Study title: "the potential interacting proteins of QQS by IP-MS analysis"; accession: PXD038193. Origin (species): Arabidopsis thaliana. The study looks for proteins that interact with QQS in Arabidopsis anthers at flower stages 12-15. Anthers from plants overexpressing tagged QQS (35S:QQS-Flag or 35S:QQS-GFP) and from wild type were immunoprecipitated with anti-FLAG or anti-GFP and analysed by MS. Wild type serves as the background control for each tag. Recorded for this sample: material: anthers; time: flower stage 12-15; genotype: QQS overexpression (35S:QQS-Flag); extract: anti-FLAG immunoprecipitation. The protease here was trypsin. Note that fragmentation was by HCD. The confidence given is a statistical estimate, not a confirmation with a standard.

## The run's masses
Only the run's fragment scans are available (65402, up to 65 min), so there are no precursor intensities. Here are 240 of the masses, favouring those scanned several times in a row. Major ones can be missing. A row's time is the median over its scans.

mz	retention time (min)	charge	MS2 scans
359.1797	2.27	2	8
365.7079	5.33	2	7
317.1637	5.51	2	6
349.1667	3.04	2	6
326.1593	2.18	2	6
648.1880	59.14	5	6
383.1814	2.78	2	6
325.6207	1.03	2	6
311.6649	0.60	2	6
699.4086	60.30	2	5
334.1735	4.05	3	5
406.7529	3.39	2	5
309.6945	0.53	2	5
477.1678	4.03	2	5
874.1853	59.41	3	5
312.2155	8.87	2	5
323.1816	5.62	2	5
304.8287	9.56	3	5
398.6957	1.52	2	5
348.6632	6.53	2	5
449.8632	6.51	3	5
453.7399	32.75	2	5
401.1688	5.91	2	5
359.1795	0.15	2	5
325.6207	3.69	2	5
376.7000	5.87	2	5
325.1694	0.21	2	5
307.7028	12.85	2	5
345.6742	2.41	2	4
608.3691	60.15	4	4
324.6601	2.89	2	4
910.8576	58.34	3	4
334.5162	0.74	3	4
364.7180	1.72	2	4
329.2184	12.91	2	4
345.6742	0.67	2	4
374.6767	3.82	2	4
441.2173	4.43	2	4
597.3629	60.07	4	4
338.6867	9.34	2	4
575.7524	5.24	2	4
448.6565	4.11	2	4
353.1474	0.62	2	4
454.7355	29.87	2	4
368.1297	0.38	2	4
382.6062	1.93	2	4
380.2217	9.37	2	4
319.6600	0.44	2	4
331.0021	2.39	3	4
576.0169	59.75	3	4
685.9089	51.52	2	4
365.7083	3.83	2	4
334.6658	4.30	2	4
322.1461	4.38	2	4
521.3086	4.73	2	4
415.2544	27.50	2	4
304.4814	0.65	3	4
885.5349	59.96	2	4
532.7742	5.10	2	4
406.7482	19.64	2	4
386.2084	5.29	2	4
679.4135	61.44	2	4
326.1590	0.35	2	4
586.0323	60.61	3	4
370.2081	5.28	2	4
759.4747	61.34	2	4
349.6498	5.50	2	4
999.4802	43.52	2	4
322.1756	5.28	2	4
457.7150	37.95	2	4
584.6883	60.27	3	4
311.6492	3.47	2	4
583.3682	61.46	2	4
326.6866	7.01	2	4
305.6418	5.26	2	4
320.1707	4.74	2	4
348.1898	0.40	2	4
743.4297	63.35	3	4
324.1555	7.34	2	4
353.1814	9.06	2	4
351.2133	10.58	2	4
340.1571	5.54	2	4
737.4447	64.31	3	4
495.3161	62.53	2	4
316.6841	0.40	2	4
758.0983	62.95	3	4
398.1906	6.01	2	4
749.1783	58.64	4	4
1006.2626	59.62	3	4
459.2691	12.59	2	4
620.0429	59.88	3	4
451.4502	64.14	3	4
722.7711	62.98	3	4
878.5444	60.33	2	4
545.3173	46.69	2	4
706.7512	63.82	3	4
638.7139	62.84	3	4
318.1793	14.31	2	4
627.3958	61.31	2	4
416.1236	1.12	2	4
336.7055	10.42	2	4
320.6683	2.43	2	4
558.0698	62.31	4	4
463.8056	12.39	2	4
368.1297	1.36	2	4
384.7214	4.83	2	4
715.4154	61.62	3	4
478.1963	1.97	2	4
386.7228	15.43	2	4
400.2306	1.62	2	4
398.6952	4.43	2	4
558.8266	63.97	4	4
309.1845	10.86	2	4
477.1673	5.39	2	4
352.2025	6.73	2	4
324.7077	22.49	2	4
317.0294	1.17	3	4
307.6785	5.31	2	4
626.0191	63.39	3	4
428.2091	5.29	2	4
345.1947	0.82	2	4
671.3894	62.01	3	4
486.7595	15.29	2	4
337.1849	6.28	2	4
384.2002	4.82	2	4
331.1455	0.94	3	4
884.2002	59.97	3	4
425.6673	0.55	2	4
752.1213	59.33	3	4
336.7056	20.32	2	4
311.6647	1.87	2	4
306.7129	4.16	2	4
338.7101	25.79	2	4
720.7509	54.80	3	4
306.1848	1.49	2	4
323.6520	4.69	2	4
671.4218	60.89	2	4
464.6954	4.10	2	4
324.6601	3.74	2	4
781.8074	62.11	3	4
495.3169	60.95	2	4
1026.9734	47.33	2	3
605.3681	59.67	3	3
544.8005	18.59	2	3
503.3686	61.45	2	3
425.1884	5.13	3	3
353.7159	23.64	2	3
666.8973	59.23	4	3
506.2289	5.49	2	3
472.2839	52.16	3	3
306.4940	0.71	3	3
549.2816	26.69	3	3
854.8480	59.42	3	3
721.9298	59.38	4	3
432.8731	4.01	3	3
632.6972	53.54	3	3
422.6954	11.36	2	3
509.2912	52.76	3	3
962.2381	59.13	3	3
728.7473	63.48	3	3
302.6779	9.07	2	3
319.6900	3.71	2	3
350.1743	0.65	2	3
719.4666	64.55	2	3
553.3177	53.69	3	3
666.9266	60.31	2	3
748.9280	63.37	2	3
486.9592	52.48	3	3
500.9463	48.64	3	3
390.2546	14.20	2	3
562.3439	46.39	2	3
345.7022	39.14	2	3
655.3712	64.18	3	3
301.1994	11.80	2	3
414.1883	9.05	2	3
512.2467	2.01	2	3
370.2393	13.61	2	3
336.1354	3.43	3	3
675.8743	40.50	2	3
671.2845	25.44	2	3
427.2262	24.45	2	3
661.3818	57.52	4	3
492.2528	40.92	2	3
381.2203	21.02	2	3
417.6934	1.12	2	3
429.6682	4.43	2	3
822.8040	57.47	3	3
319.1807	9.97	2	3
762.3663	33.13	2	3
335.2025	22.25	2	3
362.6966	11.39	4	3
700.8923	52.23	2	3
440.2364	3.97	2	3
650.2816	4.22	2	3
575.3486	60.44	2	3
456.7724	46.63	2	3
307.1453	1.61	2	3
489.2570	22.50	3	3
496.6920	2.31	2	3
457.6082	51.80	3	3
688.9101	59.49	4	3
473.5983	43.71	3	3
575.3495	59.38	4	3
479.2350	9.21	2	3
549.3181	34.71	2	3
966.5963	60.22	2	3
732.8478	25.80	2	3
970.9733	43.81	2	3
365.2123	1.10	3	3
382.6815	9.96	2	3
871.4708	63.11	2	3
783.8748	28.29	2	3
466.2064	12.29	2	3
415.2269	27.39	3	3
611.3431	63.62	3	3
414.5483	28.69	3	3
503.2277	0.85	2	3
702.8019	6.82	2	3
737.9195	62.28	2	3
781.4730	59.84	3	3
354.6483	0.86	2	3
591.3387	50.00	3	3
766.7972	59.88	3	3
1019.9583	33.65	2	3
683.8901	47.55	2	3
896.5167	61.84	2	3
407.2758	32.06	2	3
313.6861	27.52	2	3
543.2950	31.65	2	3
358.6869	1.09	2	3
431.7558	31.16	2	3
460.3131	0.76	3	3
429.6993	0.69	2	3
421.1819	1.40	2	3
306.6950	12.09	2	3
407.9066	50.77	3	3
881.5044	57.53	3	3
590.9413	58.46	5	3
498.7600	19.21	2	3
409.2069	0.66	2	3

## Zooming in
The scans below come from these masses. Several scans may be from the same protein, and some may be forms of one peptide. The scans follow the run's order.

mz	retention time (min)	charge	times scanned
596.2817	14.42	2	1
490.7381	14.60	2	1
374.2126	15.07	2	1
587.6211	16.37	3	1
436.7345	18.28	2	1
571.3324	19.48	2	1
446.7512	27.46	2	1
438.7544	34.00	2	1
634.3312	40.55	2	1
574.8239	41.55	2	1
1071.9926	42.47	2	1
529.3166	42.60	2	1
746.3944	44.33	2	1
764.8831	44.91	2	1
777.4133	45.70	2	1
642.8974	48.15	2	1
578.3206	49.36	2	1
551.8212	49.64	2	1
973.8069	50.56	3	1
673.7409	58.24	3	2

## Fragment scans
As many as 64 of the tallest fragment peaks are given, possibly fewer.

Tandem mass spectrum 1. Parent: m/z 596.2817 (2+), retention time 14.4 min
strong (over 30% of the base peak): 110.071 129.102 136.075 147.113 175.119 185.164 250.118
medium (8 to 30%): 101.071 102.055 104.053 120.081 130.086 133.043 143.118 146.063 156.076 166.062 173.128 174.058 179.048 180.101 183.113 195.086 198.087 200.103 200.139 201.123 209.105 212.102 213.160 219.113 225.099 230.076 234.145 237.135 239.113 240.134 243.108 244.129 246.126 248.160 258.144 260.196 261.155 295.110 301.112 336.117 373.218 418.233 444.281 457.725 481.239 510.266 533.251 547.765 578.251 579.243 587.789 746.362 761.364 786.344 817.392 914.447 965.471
Interpretation: no peptide assigned

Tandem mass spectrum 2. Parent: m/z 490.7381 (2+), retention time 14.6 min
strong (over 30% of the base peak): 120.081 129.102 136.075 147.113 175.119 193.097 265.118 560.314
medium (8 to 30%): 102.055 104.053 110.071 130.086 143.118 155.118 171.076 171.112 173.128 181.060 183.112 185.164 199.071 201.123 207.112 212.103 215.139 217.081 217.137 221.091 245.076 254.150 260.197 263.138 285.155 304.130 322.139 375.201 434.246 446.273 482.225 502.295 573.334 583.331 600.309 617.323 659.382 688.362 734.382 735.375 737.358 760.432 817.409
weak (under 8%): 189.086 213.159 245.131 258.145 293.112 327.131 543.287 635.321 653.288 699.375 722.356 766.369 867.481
Interpretation: ESFDNQLK, moderate, 80%
Source protein: Galacturonosyltransferase 8 (GAUT8, Q9LSG3), if the peptide is right
Peak assignments: {"147.113": "y1", "260.197": "y2", "502.295": "y4", "617.323": "y5", "217.081": "b2", "129.102": "y1-H2O", "130.086": "y1-NH3", "199.071": "b2-H2O", "102.055": "a1", "189.086": "a2", "482.225": "parent-NH3++", "120.081": "immonium F"}
Likely co-fragmented peptide: GYTVNATVR, 2+, precursor 490.76. Ions: y1 175.119, b2 221.091, b3 322.139, y4 446.273, y5 560.314, y6 659.382, y7 760.432

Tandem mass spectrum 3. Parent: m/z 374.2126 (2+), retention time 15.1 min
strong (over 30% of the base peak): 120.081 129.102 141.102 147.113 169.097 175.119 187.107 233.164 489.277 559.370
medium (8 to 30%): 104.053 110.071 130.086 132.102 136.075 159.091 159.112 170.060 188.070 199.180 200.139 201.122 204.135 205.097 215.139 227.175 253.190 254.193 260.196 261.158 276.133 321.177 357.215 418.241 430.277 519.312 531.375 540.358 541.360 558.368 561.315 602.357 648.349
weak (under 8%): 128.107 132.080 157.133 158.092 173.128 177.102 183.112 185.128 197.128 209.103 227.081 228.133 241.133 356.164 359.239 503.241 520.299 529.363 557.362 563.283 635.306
Interpretation: VSMAIAR, very high, 98%
Source protein: Fe2OG dioxygenase domain-containing protein (At1g35190, A0A654EG28)
Peak assignments: {"175.119": "y1", "359.239": "y3", "430.277": "y4", "561.315": "y5", "648.349": "y6", "187.107": "b2", "158.092": "y1-NH3", "169.097": "b2-H2O", "159.112": "a2", "104.053": "immonium M"}

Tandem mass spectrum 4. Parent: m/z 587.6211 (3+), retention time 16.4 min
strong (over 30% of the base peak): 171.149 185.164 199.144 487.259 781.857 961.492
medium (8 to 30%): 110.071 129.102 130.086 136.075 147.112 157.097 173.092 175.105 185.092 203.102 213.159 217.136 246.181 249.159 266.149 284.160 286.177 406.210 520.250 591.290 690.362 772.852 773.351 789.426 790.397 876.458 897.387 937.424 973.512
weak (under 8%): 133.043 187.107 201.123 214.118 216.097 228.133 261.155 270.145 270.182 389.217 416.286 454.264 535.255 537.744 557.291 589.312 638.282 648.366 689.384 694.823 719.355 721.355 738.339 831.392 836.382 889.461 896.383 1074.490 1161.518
Interpretation: VVSSLNSHTDSVEC[+57.0215]VK, very high, 99%
Source protein: Leucine-rich repeat and WD repeat-containing protein 1 (AT9943_LOCUS5251, A0A7G2E253)
Peak assignments: {"147.112": "y1", "246.181": "y2", "406.210": "y3", "535.255": "y4", "721.355": "y6", "836.382": "y7", "937.424": "y8", "1074.490": "y9", "537.744": "y9++", "1161.518": "y10", "638.282": "y11++", "694.823": "y12++", "738.339": "y13++", "781.857": "y14++", "831.392": "y15++", "199.144": "b2", "286.177": "b3", "129.102": "y1-H2O", "130.086": "y1-NH3", "772.852": "y14-H2O++", "773.351": "y14-NH3++", "171.149": "a2", "110.071": "immonium H", "133.043": "immonium C(cam)"}
Likely co-fragmented peptide: TTPSVVAMNQK, 2+, precursor 588.31. Ions: b2 203.102, y3 389.217, y4 520.250, y5 591.290, y6 690.362, y7 789.426, y8 876.458, y9 973.512

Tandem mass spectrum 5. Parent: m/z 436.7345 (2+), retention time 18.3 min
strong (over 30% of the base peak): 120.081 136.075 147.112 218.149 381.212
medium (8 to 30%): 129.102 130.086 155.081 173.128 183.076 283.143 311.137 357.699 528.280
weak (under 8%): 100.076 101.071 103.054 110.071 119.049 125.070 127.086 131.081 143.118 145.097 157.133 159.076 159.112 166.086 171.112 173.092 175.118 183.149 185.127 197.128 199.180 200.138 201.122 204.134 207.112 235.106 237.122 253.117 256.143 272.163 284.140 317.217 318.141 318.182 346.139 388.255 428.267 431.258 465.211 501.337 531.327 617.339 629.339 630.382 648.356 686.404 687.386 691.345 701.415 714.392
Interpretation: SAPWINGK, high, 90%
Source protein: At4g22010 (SKS4, O65449)
Peak assignments: {"147.112": "y1", "204.134": "y2", "431.258": "y4", "617.339": "y5", "714.392": "y6", "357.699": "y6++", "159.076": "b2", "129.102": "y1-H2O", "130.086": "y1-NH3", "131.081": "a2"}

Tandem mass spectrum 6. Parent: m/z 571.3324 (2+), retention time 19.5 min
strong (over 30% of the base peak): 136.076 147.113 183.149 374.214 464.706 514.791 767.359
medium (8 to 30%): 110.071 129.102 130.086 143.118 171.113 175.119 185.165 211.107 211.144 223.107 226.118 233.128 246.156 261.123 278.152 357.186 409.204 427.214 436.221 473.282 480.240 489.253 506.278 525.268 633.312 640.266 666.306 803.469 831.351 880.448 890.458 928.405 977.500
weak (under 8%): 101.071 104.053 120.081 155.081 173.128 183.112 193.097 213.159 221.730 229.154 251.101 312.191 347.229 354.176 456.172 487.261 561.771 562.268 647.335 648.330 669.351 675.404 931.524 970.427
Interpretation: LPQQLSQTVK, very high, 99%
Source protein: GDSL esterase/lipase At4g10955 (At4g10955, Q680C0)
Peak assignments: {"147.113": "y1", "347.229": "y3", "675.404": "y6", "803.469": "y7", "931.524": "y8", "514.791": "y9++", "211.144": "b2", "129.102": "y1-H2O", "130.086": "y1-NH3", "229.154": "y2-NH3", "506.278": "y9-NH3++", "183.149": "a2", "101.071": "immonium Q"}

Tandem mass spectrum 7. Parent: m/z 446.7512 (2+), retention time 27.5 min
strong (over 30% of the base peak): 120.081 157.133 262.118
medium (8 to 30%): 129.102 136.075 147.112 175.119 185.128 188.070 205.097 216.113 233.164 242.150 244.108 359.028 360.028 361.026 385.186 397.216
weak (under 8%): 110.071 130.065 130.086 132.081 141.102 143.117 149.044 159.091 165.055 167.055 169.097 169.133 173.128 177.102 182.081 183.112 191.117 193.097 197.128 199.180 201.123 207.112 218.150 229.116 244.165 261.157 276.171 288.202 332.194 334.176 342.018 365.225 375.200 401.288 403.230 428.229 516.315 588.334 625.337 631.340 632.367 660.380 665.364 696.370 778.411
Interpretation: VPALFM[+15.9949]AK, very high, 99%
Source protein: Actin-related protein 4 (ARP4, Q84M92)
Peak assignments: {"147.112": "y1", "218.150": "y2", "625.337": "y5", "696.370": "y6", "397.216": "y7++", "197.128": "b2", "129.102": "y1-H2O", "130.086": "y1-NH3", "201.123": "y2-NH3", "169.133": "a2", "120.081": "immonium F"}

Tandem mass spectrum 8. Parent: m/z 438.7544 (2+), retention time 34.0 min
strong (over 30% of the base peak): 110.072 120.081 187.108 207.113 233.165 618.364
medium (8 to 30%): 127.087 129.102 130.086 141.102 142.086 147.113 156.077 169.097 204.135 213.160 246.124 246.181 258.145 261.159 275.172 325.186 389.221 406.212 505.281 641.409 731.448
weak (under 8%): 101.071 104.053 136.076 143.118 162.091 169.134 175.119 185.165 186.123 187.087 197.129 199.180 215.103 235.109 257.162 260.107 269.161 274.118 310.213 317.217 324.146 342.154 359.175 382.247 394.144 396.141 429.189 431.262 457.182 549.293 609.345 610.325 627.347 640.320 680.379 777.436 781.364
Against scan 7, this peptide measures about 15.99 Da lighter. The peaks in common include that scan's b2 and y1. Shifted by that mass, divided by the ion's charge: that scan's y5 to 609.345, y6 to 680.379, y7++ to 389.221.
Interpretation: VPALFMAK, high, 95%
Source protein: Actin-related protein 4 (ARP4, Q84M92)
Peak assignments: {"147.113": "y1", "609.345": "y5", "680.379": "y6", "777.436": "y7", "389.221": "y7++", "197.129": "b2", "129.102": "y1-H2O", "130.086": "y1-NH3", "169.134": "a2", "104.053": "immonium M", "120.081": "immonium F"}

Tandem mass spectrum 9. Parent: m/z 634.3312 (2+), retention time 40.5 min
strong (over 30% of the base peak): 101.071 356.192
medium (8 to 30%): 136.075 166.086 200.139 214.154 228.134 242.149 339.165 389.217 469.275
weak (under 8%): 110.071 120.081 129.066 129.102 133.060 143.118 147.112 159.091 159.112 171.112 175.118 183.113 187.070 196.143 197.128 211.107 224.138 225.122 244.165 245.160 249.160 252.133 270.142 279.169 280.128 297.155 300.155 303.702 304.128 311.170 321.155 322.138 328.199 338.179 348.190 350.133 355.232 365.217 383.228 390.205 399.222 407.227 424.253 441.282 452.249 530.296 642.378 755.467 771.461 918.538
Interpretation: EGYYIGIEVPK, high, 90%
Source protein: Fe2OG dioxygenase domain-containing protein (At1g35190, A0A654EG28)
Peak assignments: {"147.112": "y1", "244.165": "y2", "642.378": "y6", "755.467": "y7", "918.538": "y8", "187.070": "b2", "350.133": "b3", "129.102": "y1-H2O", "322.138": "a3", "136.075": "immonium Y"}

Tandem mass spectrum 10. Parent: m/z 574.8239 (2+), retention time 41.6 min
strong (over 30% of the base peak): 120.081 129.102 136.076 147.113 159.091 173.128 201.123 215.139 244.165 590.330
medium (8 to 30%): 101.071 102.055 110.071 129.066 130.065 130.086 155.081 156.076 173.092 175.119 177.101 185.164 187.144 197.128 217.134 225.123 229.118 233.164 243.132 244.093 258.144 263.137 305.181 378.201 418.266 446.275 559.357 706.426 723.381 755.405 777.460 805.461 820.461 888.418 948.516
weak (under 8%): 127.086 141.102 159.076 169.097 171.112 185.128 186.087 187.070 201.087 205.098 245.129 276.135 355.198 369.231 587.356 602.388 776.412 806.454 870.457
Interpretation: SLGASMALLTGK, very high, 99%
Source protein: GDSL esterase/lipase At4g10955 (At4g10955, Q680C0)
Peak assignments: {"147.113": "y1", "305.181": "y3", "418.266": "y4", "602.388": "y6", "820.461": "y8", "948.516": "y10", "201.123": "b2", "258.144": "b3", "129.102": "y1-H2O", "130.086": "y1-NH3", "173.128": "a2"}

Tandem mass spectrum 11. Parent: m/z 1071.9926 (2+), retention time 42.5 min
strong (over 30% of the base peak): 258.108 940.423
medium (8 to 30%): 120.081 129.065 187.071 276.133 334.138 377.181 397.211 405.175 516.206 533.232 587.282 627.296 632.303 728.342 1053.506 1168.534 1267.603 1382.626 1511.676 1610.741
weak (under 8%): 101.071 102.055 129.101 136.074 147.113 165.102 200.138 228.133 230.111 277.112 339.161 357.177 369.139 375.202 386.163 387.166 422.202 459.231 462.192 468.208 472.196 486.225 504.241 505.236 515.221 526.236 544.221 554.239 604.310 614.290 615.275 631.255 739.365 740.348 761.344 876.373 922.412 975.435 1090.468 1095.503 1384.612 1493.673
Interpretation: AGEFQVEDVDIPDTTESYK, very high, 99%
Source protein: Actin-related protein 4 (ARP4, Q84M92)
Peak assignments: {"147.113": "y1", "397.211": "y3", "627.296": "y5", "728.342": "y6", "940.423": "y8", "1053.506": "y9", "1168.534": "y10", "1267.603": "y11", "1382.626": "y12", "1511.676": "y13", "1610.741": "y14", "129.065": "b2", "258.108": "b3", "405.175": "b4", "533.232": "b5", "632.303": "b6", "761.344": "b7", "876.373": "b8", "975.435": "b9", "1090.468": "b10", "129.101": "y1-H2O", "922.412": "y8-H2O", "1493.673": "y13-H2O", "387.166": "b4-H2O", "515.221": "b5-H2O", "516.206": "b5-NH3", "614.290": "b6-H2O", "615.275": "b6-NH3", "101.071": "a2", "230.111": "a3", "377.181": "a4", "505.236": "a5", "604.310": "a6", "187.071": "int GE", "200.138": "int QV-CO", "228.133": "int QV", "276.133": "int FQ", "334.138": "int GEF", "357.177": "int QVE", "375.202": "int FQV", "504.241": "int EFQV", "544.221": "int PDTTE", "631.255": "int PDTTES", "102.055": "immonium E", "120.081": "immonium F", "136.074": "immonium Y"}

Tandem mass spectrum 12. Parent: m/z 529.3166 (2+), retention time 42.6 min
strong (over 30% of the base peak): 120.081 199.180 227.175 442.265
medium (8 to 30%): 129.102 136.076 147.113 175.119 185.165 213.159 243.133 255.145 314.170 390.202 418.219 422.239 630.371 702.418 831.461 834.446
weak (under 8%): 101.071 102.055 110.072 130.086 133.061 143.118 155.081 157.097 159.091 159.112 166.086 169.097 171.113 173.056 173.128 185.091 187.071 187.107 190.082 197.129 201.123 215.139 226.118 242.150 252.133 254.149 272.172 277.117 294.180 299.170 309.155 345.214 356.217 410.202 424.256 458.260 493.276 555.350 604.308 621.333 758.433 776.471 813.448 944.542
Interpretation: LLEFLPPTK, very high, 99%
Source protein: hypothetical protein (AT9943_LOCUS4660, A0A7G2E065)
Peak assignments: {"147.113": "y1", "345.214": "y3", "442.265": "y4", "555.350": "y5", "702.418": "y6", "831.461": "y7", "944.542": "y8", "227.175": "b2", "356.217": "b3", "129.102": "y1-H2O", "130.086": "y1-NH3", "424.256": "y4-H2O", "813.448": "y7-H2O", "199.180": "a2", "215.139": "int LE-CO", "243.133": "int LE", "277.117": "int EF", "390.202": "int LEF", "102.055": "immonium E", "120.081": "immonium F"}

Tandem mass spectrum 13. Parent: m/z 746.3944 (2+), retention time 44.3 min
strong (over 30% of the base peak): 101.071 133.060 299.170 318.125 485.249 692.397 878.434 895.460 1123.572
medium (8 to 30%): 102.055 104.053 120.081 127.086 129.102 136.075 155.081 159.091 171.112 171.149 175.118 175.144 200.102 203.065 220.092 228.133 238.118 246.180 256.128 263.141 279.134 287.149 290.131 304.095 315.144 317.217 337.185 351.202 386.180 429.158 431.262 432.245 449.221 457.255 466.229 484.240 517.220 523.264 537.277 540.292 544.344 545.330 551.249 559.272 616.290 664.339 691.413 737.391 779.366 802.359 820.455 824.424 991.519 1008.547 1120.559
Interpretation: GPTLDIASSLYQAR, very high, 99%
Source protein: At4g22010 (SKS4, O65449)
Peak assignments: {"175.118": "y1", "537.277": "y4", "737.391": "y6", "824.424": "y7", "895.460": "y8", "1008.547": "y9", "1123.572": "y10", "155.081": "b2", "256.128": "b3", "484.240": "b5", "878.434": "y8-NH3", "991.519": "y9-NH3", "238.118": "b3-H2O", "351.202": "b4-H2O", "466.229": "b5-H2O", "127.086": "a2", "228.133": "a3", "101.071": "immonium Q", "136.075": "immonium Y"}

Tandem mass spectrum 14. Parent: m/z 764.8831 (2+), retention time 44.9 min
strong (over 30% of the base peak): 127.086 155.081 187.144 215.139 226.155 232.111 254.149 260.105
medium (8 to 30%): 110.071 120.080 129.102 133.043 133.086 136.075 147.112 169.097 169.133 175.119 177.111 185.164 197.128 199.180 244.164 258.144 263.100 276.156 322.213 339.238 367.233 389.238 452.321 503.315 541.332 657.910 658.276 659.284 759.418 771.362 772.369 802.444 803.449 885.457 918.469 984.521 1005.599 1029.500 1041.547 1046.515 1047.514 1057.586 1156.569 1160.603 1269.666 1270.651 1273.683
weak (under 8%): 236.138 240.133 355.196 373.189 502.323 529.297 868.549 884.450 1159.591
Interpretation: C[+57.0215]VLDGPGAGIEWVR, high, 90%
Source protein: Leucine-rich repeat and WD repeat-containing protein 1 (AT9943_LOCUS5251, A0A7G2E253)
Peak assignments: {"175.119": "y1", "759.418": "y6", "984.521": "y9", "1041.547": "y10", "1156.569": "y11", "1269.666": "y12", "260.105": "b2", "373.189": "b3", "133.043": "a1", "232.111": "a2"}

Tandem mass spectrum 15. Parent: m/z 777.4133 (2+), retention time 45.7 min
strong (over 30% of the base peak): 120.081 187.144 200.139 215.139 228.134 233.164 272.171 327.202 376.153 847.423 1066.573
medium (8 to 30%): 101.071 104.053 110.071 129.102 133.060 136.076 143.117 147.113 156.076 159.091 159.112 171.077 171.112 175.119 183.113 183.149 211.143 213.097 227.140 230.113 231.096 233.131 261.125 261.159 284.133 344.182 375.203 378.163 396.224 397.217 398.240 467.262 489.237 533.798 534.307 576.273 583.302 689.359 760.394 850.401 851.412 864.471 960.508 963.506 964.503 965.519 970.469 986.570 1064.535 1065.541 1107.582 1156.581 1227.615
Interpretation: NIVASVGGSSVWLAGH, high, 90%
Source protein: GDSL esterase/lipase At4g10955 (At4g10955, Q680C0)
Peak assignments: {"156.076": "y1", "213.097": "y2", "284.133": "y3", "397.217": "y4", "583.302": "y5", "970.469": "y10", "1156.581": "y12", "1227.615": "y13", "228.134": "b2", "327.202": "b3", "398.240": "b4", "467.262": "b5-H2O", "200.139": "a2", "110.071": "immonium H", "159.091": "immonium W"}

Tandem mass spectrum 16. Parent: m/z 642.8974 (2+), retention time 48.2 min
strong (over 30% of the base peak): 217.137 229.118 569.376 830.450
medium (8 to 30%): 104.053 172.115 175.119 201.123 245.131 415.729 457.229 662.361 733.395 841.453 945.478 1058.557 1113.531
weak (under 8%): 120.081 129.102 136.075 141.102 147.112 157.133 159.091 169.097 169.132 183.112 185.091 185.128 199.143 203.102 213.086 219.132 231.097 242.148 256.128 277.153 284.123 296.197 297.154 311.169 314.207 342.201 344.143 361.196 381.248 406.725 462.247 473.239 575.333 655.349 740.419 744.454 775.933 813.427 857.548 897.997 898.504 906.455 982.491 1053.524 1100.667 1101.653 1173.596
Interpretation: IAGSVITAGLALAK, high, 90%
Source protein: GDSL esterase/lipase At4g10955 (At4g10955, Q680C0)
Peak assignments: {"147.112": "y1", "744.454": "y8", "857.548": "y9", "1100.667": "y12", "185.128": "b2", "242.148": "b3", "129.102": "y1-H2O", "201.123": "y2-NH3", "314.207": "y3-NH3", "311.169": "b4-H2O", "157.133": "a2"}
Likely co-fragmented peptide: LDIDPASITWR, 2+, precursor 643.84. Ions: y1 175.119, b2 229.118, b3 342.201, y2 361.196, b4 457.229, y3 462.247, y5 662.361, y6 733.395, y7 830.450, y8 945.478, y9 1058.557

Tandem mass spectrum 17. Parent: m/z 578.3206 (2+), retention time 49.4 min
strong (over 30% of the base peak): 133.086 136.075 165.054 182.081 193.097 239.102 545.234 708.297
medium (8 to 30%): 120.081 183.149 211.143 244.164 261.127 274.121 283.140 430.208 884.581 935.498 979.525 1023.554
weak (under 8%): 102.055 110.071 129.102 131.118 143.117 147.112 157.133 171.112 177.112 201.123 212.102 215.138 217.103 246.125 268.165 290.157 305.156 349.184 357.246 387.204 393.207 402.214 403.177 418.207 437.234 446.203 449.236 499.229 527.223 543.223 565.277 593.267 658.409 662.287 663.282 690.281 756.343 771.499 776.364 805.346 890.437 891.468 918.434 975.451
Interpretation: KGPRAC[+57.0215]ELPK, very low, 25%
Source protein: hypothetical protein (AT9943_LOCUS3302, A0A7G2DZC4), if the peptide is right
Peak assignments: {"147.112": "y1", "244.164": "y2", "357.246": "y3", "437.234": "y7++", "129.102": "y1-H2O", "102.055": "immonium E"}

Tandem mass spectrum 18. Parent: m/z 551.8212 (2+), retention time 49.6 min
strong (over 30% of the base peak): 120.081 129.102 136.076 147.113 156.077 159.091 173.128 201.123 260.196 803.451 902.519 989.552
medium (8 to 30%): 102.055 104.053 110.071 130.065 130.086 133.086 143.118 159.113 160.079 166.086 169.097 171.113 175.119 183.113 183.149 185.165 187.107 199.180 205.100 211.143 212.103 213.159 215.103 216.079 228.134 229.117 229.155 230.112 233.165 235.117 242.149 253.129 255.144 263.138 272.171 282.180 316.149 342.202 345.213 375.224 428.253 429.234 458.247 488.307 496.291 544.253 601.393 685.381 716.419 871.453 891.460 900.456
Interpretation: LSVSDIIDIK, very high, 99%
Source protein: Sister-chromatid cohesion protein 3 (SCC3, O82265)
Peak assignments: {"147.113": "y1", "260.196": "y2", "375.224": "y3", "488.307": "y4", "601.393": "y5", "716.419": "y6", "803.451": "y7", "902.519": "y8", "989.552": "y9", "201.123": "b2", "129.102": "y1-H2O", "130.086": "y1-NH3", "183.113": "b2-H2O", "282.180": "b3-H2O", "173.128": "a2", "316.149": "int SDI", "342.202": "int DII", "429.234": "int SDII"}

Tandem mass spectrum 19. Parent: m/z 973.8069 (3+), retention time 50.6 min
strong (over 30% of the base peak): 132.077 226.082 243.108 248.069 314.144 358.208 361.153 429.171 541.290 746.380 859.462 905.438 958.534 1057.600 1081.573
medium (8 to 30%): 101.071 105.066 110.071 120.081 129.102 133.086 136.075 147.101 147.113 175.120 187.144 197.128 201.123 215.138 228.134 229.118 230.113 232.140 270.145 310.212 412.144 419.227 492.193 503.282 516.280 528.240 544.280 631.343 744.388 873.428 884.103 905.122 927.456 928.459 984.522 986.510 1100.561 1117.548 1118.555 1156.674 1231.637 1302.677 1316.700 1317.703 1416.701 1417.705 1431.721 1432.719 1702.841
Interpretation: SC[+57.0215]LMIDPTEHPMLLAEPPLNTQQQR, high, 90%
Source protein: Actin-related protein 4 (ARP4, Q84M92)
Peak assignments: {"175.120": "y1", "984.522": "y8", "1081.573": "y9", "541.290": "y9++", "1100.561": "y19++", "1416.701": "y24++", "248.069": "b2", "361.153": "b3", "492.193": "b4", "859.462": "y15-H2O++", "101.071": "immonium Q", "110.071": "immonium H"}

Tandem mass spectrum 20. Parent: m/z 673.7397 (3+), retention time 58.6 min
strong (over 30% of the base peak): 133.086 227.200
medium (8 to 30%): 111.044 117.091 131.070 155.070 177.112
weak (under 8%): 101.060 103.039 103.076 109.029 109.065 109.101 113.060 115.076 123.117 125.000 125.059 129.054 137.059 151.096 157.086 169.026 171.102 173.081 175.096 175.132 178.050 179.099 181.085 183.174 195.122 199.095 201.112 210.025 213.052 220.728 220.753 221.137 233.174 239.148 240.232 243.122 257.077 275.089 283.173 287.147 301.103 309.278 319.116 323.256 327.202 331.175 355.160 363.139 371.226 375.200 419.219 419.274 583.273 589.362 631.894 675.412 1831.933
Interpretation: unknown

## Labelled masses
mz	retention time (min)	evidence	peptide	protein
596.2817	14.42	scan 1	unassigned	-
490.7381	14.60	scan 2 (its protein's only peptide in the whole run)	ESFDNQLK (uncertain)	GAUT8, if the peptide is right (rests on one peptide)
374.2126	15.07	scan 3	VSMAIAR	Fe2OG dioxygenase domain-containing protein (A0A654EG28)
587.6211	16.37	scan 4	VVSSLNSHTDSVEC[+57.0215]VK	Leucine-rich repeat and WD repeat-containing protein 1 (A0A7G2E253)
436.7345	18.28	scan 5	SAPWINGK	SKS4
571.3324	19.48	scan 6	LPQQLSQTVK	At4g10955
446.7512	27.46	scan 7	VPALFM[+15.9949]AK	ARP4
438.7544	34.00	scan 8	VPALFMAK	ARP4
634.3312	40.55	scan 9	EGYYIGIEVPK	Fe2OG dioxygenase domain-containing protein (A0A654EG28)
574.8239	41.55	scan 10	SLGASMALLTGK	At4g10955
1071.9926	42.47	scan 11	AGEFQVEDVDIPDTTESYK	ARP4
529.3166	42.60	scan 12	LLEFLPPTK	hypothetical protein (A0A7G2E065)
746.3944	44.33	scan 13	GPTLDIASSLYQAR	SKS4
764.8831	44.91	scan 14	C[+57.0215]VLDGPGAGIEWVR	Leucine-rich repeat and WD repeat-containing protein 1 (A0A7G2E253)
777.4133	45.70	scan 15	NIVASVGGSSVWLAGH	At4g10955
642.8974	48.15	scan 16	IAGSVITAGLALAK	At4g10955
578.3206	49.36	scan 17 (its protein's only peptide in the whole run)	KGPRAC[+57.0215]ELPK (only a guess)	hypothetical protein (A0A7G2DZC4), if the peptide is right (rests on one peptide)
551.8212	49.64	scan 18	LSVSDIIDIK	SCC3
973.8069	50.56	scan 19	SC[+57.0215]LMIDPTEHPMLLAEPPLNTQQQR	ARP4
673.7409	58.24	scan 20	unassigned	-

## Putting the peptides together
- Scans 3 and 9: 2 peptides of Fe2OG dioxygenase domain-containing protein (At1g35190, A0A654EG28). These scans cover residues 101-111 and 149-155 of its 329 residues.
- Scans 4 and 14: 2 peptides of Leucine-rich repeat and WD repeat-containing protein 1 (AT9943_LOCUS5251, A0A7G2E253). These scans cover residues 732-745 and 859-874 of its 990 residues.
- Scans 5 and 13: 2 peptides of At4g22010 (SKS4, O65449). These scans cover residues 306-319 and 354-361 of its 541 residues.
- Scans 6, 10, 15 and 16: 4 peptides of GDSL esterase/lipase At4g10955 (At4g10955, Q680C0). These scans cover residues 90-99, 151-178 and 215-228 of its 350 residues.
- Scans 7, 8, 11 and 19: 3 peptides of Actin-related protein 4 (ARP4, Q84M92). These scans cover residues 116-140, 153-160 and 237-255 of its 441 residues.